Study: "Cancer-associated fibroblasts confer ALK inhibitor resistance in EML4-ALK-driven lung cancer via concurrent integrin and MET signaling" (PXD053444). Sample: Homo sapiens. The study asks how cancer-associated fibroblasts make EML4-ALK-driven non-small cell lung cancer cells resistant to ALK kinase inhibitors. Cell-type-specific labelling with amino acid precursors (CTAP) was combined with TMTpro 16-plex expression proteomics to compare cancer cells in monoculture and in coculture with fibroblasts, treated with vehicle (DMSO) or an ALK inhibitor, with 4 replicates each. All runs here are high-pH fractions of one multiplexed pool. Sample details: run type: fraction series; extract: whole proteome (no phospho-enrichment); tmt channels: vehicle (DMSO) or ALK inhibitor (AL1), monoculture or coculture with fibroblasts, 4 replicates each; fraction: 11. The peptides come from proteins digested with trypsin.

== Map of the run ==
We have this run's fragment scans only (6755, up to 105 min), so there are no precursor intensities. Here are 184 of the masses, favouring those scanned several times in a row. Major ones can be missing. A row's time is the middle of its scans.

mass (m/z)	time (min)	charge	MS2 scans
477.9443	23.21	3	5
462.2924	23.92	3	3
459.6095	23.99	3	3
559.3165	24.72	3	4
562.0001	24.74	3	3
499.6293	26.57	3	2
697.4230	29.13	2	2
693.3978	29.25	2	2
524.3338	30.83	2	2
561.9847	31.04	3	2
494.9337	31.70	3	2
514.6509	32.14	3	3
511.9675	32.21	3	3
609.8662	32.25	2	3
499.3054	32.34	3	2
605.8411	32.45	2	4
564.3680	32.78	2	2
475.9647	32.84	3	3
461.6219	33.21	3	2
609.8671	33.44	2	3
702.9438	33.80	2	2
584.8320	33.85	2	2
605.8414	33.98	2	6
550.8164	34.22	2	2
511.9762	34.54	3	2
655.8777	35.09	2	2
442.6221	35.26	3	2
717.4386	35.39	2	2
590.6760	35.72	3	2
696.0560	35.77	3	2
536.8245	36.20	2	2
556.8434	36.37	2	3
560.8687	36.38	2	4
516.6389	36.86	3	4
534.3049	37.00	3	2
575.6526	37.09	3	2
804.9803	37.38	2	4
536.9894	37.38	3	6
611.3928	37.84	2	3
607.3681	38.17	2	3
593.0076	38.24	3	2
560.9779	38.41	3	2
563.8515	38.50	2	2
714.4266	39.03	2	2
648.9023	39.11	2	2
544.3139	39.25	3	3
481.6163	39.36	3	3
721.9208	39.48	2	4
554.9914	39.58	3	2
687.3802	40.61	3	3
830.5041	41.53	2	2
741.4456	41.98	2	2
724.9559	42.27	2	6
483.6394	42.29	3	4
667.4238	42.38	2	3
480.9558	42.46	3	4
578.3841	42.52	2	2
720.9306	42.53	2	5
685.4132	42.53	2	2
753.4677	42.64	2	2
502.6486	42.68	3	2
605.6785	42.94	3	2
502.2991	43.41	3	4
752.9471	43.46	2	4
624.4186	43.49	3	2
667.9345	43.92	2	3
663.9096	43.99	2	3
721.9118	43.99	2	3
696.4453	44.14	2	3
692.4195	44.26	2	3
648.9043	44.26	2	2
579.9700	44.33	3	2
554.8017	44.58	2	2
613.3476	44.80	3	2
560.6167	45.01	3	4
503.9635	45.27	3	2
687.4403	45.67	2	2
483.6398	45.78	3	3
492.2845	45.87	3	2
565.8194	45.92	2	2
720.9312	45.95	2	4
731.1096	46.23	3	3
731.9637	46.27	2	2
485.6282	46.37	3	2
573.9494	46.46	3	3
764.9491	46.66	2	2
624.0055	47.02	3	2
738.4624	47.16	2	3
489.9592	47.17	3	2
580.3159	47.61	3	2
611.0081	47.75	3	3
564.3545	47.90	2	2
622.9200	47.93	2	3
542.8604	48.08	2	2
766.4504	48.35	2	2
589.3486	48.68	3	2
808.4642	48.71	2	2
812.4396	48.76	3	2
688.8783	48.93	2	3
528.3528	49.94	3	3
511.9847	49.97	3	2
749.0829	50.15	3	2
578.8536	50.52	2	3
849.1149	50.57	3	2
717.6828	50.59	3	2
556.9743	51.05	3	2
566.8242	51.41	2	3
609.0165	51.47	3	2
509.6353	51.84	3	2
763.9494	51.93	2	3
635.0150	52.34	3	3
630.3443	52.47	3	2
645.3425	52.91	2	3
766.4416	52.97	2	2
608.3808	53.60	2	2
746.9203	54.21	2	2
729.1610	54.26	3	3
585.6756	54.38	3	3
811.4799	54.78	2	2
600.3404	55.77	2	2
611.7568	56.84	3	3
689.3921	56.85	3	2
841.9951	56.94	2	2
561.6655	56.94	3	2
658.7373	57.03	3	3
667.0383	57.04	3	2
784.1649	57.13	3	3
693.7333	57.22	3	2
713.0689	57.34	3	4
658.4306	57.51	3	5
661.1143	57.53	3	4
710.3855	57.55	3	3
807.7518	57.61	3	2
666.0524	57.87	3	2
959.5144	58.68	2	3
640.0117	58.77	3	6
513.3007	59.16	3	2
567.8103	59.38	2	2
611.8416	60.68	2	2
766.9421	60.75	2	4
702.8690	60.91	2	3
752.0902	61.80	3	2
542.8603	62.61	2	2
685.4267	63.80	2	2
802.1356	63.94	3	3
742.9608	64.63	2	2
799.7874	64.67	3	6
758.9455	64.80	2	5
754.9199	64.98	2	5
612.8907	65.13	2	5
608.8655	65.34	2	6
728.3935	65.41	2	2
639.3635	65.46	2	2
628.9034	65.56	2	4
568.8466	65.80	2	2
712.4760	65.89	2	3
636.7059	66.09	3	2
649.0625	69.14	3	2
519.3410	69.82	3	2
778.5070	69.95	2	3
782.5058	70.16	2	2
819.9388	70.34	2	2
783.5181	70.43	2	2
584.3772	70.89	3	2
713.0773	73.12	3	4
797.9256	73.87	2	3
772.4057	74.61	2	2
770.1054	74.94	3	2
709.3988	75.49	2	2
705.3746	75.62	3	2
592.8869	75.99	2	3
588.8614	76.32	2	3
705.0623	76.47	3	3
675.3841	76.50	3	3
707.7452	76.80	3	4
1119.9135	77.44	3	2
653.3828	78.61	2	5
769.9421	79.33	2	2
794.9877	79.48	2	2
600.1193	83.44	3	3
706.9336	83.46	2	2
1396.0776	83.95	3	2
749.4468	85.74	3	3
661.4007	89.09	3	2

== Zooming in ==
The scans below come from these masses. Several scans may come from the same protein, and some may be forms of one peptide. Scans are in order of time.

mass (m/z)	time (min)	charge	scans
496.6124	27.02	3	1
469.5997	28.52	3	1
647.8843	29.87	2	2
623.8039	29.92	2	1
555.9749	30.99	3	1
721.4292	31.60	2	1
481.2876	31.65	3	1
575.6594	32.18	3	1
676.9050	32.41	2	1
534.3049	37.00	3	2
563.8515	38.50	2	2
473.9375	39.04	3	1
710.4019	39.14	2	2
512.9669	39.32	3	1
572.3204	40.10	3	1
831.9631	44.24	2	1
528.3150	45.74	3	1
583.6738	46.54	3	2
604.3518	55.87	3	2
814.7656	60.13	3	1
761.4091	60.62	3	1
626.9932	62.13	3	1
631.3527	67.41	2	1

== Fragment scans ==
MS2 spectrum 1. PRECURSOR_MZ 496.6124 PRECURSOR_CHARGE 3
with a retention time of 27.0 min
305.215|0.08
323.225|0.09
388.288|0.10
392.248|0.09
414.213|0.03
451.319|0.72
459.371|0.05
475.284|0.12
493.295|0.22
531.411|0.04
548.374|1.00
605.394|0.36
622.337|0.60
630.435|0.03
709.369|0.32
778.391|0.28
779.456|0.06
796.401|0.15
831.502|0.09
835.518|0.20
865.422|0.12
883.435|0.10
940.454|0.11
Sequence: [TMTpro]-STESSSGPK[TMTpro] - 99%
From: Ataxin-2 (ATXN2, Q99700)
Explained peaks: 548.374 y2, 451.319 y1, 622.337 b3, 605.394 y3, 709.369 b4, 778.391 b5-H2O, 493.295 b2, 796.401 b5, 865.422 b6-H2O, 475.284 b2-H2O, 940.454 b7, 883.435 b6, 392.248 b1, 305.215 whole tag, 779.456 y5

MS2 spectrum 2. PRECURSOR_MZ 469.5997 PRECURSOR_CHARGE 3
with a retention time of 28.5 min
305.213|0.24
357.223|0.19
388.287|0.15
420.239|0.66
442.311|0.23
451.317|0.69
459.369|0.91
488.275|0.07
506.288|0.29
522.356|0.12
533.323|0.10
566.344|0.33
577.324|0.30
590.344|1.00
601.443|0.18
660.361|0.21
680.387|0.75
Sequence: [TMTpro]-DLGHNDK[TMTpro] - 99%
From: Transducin-like enhancer protein 3 (TLE3, Q04726)
Explained peaks: 590.344 b3, 680.387 y3, 451.317 y1, 420.239 b1, 566.344 y2, 305.213 whole tag, 533.323 b2

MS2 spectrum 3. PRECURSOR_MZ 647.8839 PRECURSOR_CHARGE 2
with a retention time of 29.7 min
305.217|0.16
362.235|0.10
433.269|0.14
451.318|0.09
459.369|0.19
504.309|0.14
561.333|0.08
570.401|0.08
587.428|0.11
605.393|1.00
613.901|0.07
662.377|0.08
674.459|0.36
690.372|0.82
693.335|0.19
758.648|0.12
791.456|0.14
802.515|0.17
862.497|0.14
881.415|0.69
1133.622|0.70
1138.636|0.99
Sequence: [TMTpro]-GAAGEPGK[TMTpro] - 99%
From: Collagen alpha-1(I) chain (COL1A1, P02452)
Explained peaks: 605.393 y3, 690.372 b5, 504.309 b3, 433.269 b2, 791.456 y5, 862.497 y6, 362.235 b1, 451.318 y1, 561.333 b4, 662.377 a5

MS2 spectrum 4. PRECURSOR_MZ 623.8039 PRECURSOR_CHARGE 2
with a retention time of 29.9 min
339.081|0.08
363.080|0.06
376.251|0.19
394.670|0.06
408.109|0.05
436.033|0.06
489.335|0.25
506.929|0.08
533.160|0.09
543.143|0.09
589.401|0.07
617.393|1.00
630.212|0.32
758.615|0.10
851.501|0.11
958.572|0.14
Sequence: [TMTpro]-ALQPHGC[Carbamidomethyl]C[Carbamidomethyl] - 99%
From: Uroporphyrinogen-III synthase (Mgu, P10746)
Explained peaks: 617.393 b3, 630.212 y5, 489.335 b2, 376.251 b1, 851.501 b5, 533.160 y4, 339.081 y2, 589.401 a3

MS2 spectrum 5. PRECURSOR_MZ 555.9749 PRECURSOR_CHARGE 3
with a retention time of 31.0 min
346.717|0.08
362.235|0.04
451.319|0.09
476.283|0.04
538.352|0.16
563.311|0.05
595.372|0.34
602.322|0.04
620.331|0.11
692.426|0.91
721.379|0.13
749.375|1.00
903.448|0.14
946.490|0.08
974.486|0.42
Sequence: [TMTpro]-GNSGEPGAPGSK[TMTpro] - 99%
From: Collagen alpha-1(I) chain (COL1A1, P02452)
Explained peaks: 749.375 b5, 692.426 y4, 974.486 b8, 595.372 y3, 538.352 y2, 903.448 b7, 721.379 a5, 620.331 b4, 451.319 y1, 346.717 y4^2, 946.490 a8, 563.311 b3, 476.283 b2, 602.322 b4-H2O, 362.235 b1

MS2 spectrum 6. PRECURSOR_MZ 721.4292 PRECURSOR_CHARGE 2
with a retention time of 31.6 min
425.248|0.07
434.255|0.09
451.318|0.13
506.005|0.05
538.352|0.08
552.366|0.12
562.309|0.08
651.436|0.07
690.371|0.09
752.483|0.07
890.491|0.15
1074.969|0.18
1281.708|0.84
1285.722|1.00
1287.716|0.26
Sequence: [TMTpro]-EQQTVTK[TMTpro] - 99%
From: Uveal autoantigen with coiled-coil domains and ankyrin repeats (UACA, Q9BZF9)
Explained peaks: 890.491 b5, 451.318 y1, 552.366 y2, 434.255 b1, 690.371 b3, 562.309 b2, 752.483 y4, 651.436 y3

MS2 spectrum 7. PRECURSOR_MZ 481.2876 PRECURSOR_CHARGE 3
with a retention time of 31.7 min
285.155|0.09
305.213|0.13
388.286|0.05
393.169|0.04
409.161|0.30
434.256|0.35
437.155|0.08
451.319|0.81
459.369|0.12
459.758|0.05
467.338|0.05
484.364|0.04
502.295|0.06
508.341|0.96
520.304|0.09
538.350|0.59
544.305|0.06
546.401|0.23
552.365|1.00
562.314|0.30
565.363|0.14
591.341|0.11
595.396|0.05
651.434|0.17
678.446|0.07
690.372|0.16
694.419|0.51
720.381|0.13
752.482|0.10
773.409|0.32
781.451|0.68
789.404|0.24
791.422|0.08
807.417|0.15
Same neutral mass as scan 6, in a different charge state and at about the same time. Shared peaks include scan 6's b1, b2, b3, y1, y2, y3 and y4.
Sequence: [TMTpro]-EQQTVTK[TMTpro] - 99%
From: Uveal autoantigen with coiled-coil domains and ankyrin repeats (UACA, Q9BZF9)
Explained peaks: 552.365 y2, 451.319 y1, 434.256 b1, 773.409 b4-H2O, 562.314 b2, 651.434 y3, 690.372 b3, 305.213 whole tag, 752.482 y4, 791.422 b4, 544.305 b2-H2O

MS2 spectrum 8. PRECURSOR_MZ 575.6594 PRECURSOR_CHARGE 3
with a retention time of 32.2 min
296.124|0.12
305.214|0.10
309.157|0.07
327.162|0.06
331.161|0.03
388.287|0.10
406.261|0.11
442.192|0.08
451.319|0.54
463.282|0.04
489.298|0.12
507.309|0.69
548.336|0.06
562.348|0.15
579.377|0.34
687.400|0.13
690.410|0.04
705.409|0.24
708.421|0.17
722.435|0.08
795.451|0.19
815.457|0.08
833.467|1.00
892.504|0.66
Sequence: [TMTpro]-TTPTQPSEQK[TMTpro] - 99%
From: SR-related and CTD-associated factor 4 (SCAF4, O95104)
Explained peaks: 833.467 b5, 507.309 b2, 892.504 y5, 451.319 y1, 579.377 y2, 705.409 b4, 795.451 y4, 708.421 y3, 562.348 y2-NH3, 687.400 b4-H2O, 489.298 b2-H2O, 406.261 b1, 305.214 whole tag, 815.457 b5-H2O, 442.192 int QPSE, 690.410 y3-H2O

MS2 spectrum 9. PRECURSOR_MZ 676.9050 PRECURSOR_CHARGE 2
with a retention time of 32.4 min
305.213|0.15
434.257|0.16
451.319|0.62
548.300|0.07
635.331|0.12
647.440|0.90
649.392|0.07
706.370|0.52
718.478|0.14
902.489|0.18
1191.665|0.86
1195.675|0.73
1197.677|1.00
Sequence: [TMTpro]-ENSAPVK[TMTpro] - 99%
From: Peripheral plasma membrane protein CASK (CASK, O14936)
Explained peaks: 647.440 y3, 451.319 y1, 706.370 b4, 902.489 b6, 434.257 b1, 305.213 whole tag, 718.478 y4, 635.331 b3, 548.300 b2

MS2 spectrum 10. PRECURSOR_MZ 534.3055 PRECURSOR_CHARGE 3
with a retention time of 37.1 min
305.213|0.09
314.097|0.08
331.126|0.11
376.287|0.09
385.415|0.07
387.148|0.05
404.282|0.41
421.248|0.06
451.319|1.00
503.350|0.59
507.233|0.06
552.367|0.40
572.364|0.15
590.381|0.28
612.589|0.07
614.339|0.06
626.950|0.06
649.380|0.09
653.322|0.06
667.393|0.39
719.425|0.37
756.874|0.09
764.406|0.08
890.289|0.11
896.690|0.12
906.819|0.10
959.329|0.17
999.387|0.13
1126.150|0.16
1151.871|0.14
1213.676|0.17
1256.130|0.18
Sequence: [TMTpro]-VVSETNDTK[TMTpro] - 99%
From: Keratin, type I cytoskeletal 18 (KRT18, P05783) (or a close relative)
Explained peaks: 451.319 y1, 503.350 b2, 404.282 b1, 552.367 y2, 667.393 y3, 719.425 b4, 590.381 b3, 331.126 int TND, 649.380 y3-H2O, 376.287 a1, 305.213 whole tag, 764.406 y4-NH3

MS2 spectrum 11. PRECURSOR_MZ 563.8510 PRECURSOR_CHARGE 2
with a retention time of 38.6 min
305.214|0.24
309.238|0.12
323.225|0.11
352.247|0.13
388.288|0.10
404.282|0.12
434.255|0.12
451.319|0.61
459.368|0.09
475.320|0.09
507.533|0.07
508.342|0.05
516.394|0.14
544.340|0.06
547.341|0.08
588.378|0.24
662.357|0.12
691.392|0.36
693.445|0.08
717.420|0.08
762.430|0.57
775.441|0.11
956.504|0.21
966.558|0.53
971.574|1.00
Sequence: none found

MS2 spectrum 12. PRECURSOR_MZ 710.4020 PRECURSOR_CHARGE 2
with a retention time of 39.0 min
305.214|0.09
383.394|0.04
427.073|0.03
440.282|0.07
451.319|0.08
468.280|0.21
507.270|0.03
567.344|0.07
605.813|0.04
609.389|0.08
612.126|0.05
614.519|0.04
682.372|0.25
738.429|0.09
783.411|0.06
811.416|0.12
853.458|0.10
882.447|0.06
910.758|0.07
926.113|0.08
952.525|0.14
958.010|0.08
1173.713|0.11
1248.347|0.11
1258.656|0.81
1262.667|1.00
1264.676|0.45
Sequence: [TMTpro]-YVDEASK[TMTpro] - 99%
From: Small ribosomal subunit protein uS9 (RPS16, P62249)
Explained peaks: 682.372 b3, 468.280 b1, 952.525 y6, 811.416 b4, 853.458 y5, 305.214 whole tag, 738.429 y4, 609.389 y3, 451.319 y1, 440.282 a1, 567.344 b2, 882.447 b5

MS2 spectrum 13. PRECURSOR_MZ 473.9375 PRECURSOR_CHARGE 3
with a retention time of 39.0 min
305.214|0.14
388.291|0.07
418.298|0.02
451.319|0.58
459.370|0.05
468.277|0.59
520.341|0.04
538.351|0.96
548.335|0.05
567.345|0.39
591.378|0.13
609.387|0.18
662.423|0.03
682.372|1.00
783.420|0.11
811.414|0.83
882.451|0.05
The same neutral mass as scan 12, in a different charge state and at about the same time. Shared peaks include that scan's b1, b2, b3, b4, b5, y1 and y3.
Sequence: [TMTpro]-YVDEASK[TMTpro] - 99%
From: Small ribosomal subunit protein uS9 (RPS16, P62249)
Explained peaks: 682.372 b3, 538.351 y2, 811.414 b4, 468.277 b1, 451.319 y1, 567.345 b2, 609.387 y3, 305.214 whole tag, 591.378 y3-H2O, 783.420 a4, 882.451 b5, 520.341 y2-H2O

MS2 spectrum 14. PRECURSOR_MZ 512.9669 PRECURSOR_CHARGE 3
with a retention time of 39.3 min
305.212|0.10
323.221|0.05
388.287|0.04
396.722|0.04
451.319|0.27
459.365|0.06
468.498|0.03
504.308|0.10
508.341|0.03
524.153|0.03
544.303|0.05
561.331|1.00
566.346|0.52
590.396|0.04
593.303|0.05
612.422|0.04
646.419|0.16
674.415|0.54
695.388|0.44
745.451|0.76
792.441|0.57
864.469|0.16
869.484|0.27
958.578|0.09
Sequence: [TMTpro]-AQGIAPEDK[TMTpro] - 99%
From: Peptidyl-prolyl cis-trans isomerase D (PPID, Q08752)
Explained peaks: 561.331 b3, 745.451 b5, 792.441 y4, 674.415 b4, 566.346 y2, 695.388 y3, 451.319 y1, 646.419 a4, 305.212 whole tag, 504.308 b2, 544.303 b3-NH3, 396.722 y4^2

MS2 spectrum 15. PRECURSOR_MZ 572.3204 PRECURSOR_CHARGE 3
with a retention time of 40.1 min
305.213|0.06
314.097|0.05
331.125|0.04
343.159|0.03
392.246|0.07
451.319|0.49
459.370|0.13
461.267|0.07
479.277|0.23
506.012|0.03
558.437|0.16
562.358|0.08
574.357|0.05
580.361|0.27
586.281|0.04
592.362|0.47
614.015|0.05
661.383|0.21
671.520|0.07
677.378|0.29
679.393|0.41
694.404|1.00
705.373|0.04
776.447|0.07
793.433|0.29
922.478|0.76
Sequence: [TMTpro]-SSLSNEVNEK[TMTpro] - 99%
From: Uveal autoantigen with coiled-coil domains and ankyrin repeats (UACA, Q9BZF9)
Explained peaks: 694.404 y3, 922.478 b6, 451.319 y1, 592.362 b3, 679.393 b4, 793.433 b5, 677.378 y3-NH3, 580.361 y2, 479.277 b2, 661.383 b4-H2O, 461.267 b2-H2O, 392.246 b1, 776.447 y4-NH3, 305.213 whole tag, 574.357 b3-H2O, 331.125 int SNE, 343.159 int NEV

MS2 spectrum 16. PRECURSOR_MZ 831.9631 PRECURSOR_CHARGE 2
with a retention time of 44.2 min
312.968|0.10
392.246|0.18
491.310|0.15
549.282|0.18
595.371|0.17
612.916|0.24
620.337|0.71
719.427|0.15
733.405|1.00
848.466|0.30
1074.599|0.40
Sequence: [TMTpro]-SVEVEGYGSK[TMTpro] - 99%
From: ATP-dependent RNA helicase DHX30 (DHX30, Q7L2E3)
Explained peaks: 848.466 b5, 392.246 b1, 595.371 y3, 491.310 b2, 719.427 b4

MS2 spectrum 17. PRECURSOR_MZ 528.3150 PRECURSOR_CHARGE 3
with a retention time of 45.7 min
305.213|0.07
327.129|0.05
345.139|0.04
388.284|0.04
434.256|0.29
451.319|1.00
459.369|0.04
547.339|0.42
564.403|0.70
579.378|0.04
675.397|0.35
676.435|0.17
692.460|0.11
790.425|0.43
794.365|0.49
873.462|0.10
Sequence: [TMTpro]-ELQDTQLK[TMTpro] - 99%
From: Huntingtin-interacting protein 1 (HIP1, O00291)
Explained peaks: 451.319 y1, 564.403 y2, 790.425 b4, 547.339 b2, 675.397 b3, 434.256 b1, 692.460 y3, 873.462 b5-H2O, 305.213 whole tag, 327.129 int QDT-H2O, 345.139 int QDT

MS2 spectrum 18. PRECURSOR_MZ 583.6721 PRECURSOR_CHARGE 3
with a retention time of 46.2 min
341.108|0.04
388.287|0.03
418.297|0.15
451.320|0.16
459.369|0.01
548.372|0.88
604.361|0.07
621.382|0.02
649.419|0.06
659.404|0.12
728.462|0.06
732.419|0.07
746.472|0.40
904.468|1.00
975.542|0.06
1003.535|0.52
Sequence: [TMTpro]-LEGQGDVPTPK[TMTpro] - 99%
From: Protein SGT1 homolog (SUGT1, Q9Y2Z0)
Explained peaks: 904.468 b6, 548.372 y2, 1003.535 b7, 746.472 y4, 451.320 y1, 418.297 b1, 604.361 b3, 732.419 b4, 728.462 y4-H2O, 649.419 y3, 975.542 a7

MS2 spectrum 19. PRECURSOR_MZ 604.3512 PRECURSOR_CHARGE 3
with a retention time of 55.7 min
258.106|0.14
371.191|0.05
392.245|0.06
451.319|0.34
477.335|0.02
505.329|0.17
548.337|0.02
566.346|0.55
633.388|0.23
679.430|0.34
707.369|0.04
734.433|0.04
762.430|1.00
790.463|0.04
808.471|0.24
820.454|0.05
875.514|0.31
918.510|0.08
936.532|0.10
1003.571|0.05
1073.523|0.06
Sequence: [TMTpro]-SIQEIQELDK[TMTpro] - 99%
From: Rho GDP-dissociation inhibitor 1 (ARHGDIA, P52565)
Explained peaks: 762.430 b4, 566.346 y2, 679.430 y3, 451.319 y1, 875.514 b5, 808.471 y4, 633.388 b3, 505.329 b2, 258.106 int QE, 936.532 y5, 392.245 b1, 1003.571 b6, 371.191 int IQE, 734.433 a4, 790.463 y4-H2O, 548.337 y2-H2O, 477.335 a2

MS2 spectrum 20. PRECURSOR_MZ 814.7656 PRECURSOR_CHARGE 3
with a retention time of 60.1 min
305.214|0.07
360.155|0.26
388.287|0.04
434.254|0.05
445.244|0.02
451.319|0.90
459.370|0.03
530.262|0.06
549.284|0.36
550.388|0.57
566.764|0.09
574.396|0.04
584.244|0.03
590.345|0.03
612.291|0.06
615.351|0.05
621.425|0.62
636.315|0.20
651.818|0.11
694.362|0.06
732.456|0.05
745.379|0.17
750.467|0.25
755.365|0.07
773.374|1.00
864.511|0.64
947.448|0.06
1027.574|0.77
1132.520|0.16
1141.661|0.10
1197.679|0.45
Sequence: [TMTpro]-EDSHPFDLGLYNEAVK[TMTpro] - 99%
From: Replication protein A 14 kDa subunit (RPA3, P35244)
Explained peaks: 773.374 b4, 451.319 y1, 1027.574 y6, 864.511 y5, 621.425 y3, 550.388 y2, 1197.679 y8, 549.284 b2, 360.155 int PFD, 750.467 y4, 636.315 b3, 745.379 a4, 1132.520 b7, 651.818 b9^2, 566.764 b7^2, 755.365 b4-H2O, 305.214 whole tag, 530.262 int PFDLG, 732.456 y4-H2O, 434.254 b1

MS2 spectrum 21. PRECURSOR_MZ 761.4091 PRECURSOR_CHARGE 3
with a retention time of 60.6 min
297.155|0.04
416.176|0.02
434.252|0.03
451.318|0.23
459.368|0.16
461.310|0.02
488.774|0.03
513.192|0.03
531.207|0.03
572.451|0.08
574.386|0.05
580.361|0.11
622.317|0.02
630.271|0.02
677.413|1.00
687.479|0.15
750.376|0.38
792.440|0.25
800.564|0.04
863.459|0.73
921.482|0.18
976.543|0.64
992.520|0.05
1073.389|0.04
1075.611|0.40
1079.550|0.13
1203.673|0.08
Sequence: [TMTpro]-EMGQLIVQSAEDPEK[TMTpro] - 99%
From: DENN domain-containing protein 10 (DENND10, Q8TCE6) (or a close relative)
Explained peaks: 677.413 y3, 863.459 b5, 976.543 b6, 1075.611 b7, 750.376 b4, 792.440 y4, 451.318 y1, 921.482 y5, 1079.550 y7, 580.361 y2, 1203.673 b8, 992.520 y6, 434.252 b1, 416.176 int QSAE, 622.317 b3

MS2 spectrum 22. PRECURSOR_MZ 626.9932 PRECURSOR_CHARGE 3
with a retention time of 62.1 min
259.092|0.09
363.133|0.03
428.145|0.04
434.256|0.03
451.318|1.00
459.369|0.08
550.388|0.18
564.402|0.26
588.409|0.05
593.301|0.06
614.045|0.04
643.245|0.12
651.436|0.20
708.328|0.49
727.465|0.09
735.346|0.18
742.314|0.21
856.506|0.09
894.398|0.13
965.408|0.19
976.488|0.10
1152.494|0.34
Sequence: [TMTpro]-C[Carbamidomethyl]GADWEEYIK[TMTpro] - 90%
From: Damage-control phosphatase ARMT1 (ARMT1, Q9H993)
Explained peaks: 451.318 y1, 708.328 b4, 1152.494 b7, 564.402 y2, 894.398 b5, 856.506 y4, 727.465 y3, 259.092 int EE, 593.301 b3

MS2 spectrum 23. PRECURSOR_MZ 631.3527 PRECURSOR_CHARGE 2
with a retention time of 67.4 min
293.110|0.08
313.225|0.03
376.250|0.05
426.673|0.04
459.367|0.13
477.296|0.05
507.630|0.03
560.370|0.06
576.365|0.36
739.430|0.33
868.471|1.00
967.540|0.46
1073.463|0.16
Sequence: [TMTpro]-ATVYEVIY - 99%
From: Transducin-like enhancer protein 3 (TLE3, Q04726) (or a close relative)
Explained peaks: 868.471 b5, 967.540 b6, 576.365 b3, 739.430 b4, 293.110 int YE, 477.296 b2, 376.250 b1

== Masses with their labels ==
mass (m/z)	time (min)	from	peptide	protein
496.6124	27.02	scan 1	[TMTpro]-STESSSGPK[TMTpro]	ATXN2
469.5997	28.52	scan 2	[TMTpro]-DLGHNDK[TMTpro]	TLE3
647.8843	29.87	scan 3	[TMTpro]-GAAGEPGK[TMTpro]	COL1A1
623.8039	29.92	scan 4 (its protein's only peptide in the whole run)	[TMTpro]-ALQPHGC[Carbamidomethyl]C[Carbamidomethyl]	Mgu (rests on one peptide)
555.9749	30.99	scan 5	[TMTpro]-GNSGEPGAPGSK[TMTpro]	COL1A1
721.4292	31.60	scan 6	[TMTpro]-EQQTVTK[TMTpro]	UACA
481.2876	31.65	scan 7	[TMTpro]-EQQTVTK[TMTpro]	UACA
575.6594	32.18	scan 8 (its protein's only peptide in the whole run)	[TMTpro]-TTPTQPSEQK[TMTpro]	SCAF4 (rests on one peptide)
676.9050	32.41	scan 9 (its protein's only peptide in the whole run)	[TMTpro]-ENSAPVK[TMTpro]	CASK (rests on one peptide)
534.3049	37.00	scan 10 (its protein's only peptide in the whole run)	[TMTpro]-VVSETNDTK[TMTpro]	KRT18 (or a close relative) (rests on one peptide)
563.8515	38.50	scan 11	unknown	-
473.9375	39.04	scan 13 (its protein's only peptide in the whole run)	[TMTpro]-YVDEASK[TMTpro]	RPS16 (rests on one peptide)
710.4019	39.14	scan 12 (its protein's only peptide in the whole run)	[TMTpro]-YVDEASK[TMTpro]	RPS16 (rests on one peptide)
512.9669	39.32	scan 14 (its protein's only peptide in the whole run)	[TMTpro]-AQGIAPEDK[TMTpro]	PPID (rests on one peptide)
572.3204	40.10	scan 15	[TMTpro]-SSLSNEVNEK[TMTpro]	UACA
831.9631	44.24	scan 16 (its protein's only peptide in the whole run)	[TMTpro]-SVEVEGYGSK[TMTpro]	DHX30 (rests on one peptide)
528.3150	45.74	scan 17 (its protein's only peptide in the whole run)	[TMTpro]-ELQDTQLK[TMTpro]	HIP1 (rests on one peptide)
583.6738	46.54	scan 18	[TMTpro]-LEGQGDVPTPK[TMTpro]	SUGT1
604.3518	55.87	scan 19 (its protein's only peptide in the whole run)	[TMTpro]-SIQEIQELDK[TMTpro]	ARHGDIA (rests on one peptide)
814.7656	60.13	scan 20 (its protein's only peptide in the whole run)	[TMTpro]-EDSHPFDLGLYNEAVK[TMTpro]	RPA3 (rests on one peptide)
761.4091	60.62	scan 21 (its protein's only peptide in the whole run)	[TMTpro]-EMGQLIVQSAEDPEK[TMTpro]	DENND10 (or a close relative) (rests on one peptide)
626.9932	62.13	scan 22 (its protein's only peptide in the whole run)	[TMTpro]-C[Carbamidomethyl]GADWEEYIK[TMTpro]	ARMT1 (rests on one peptide)
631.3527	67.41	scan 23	[TMTpro]-ATVYEVIY	TLE3 (or a close relative)

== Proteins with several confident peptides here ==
- Scans 2 and 23: 2 peptides of Transducin-like enhancer protein 3 (TLE3, Q04726). These scans cover residues 303-309 and 765-772 of its 772 residues. 1 of the peptides could also come from a close relative.
- Scans 3 and 5: 2 peptides of Collagen alpha-1(I) chain (COL1A1, P02452). These scans cover residues 431-442 and 587-594 of its 1464 residues.
- Scans 6, 7 and 15: 2 peptides of Uveal autoantigen with coiled-coil domains and ankyrin repeats (UACA, Q9BZF9). These scans cover residues 637-646 and 1145-1151 of its 1416 residues.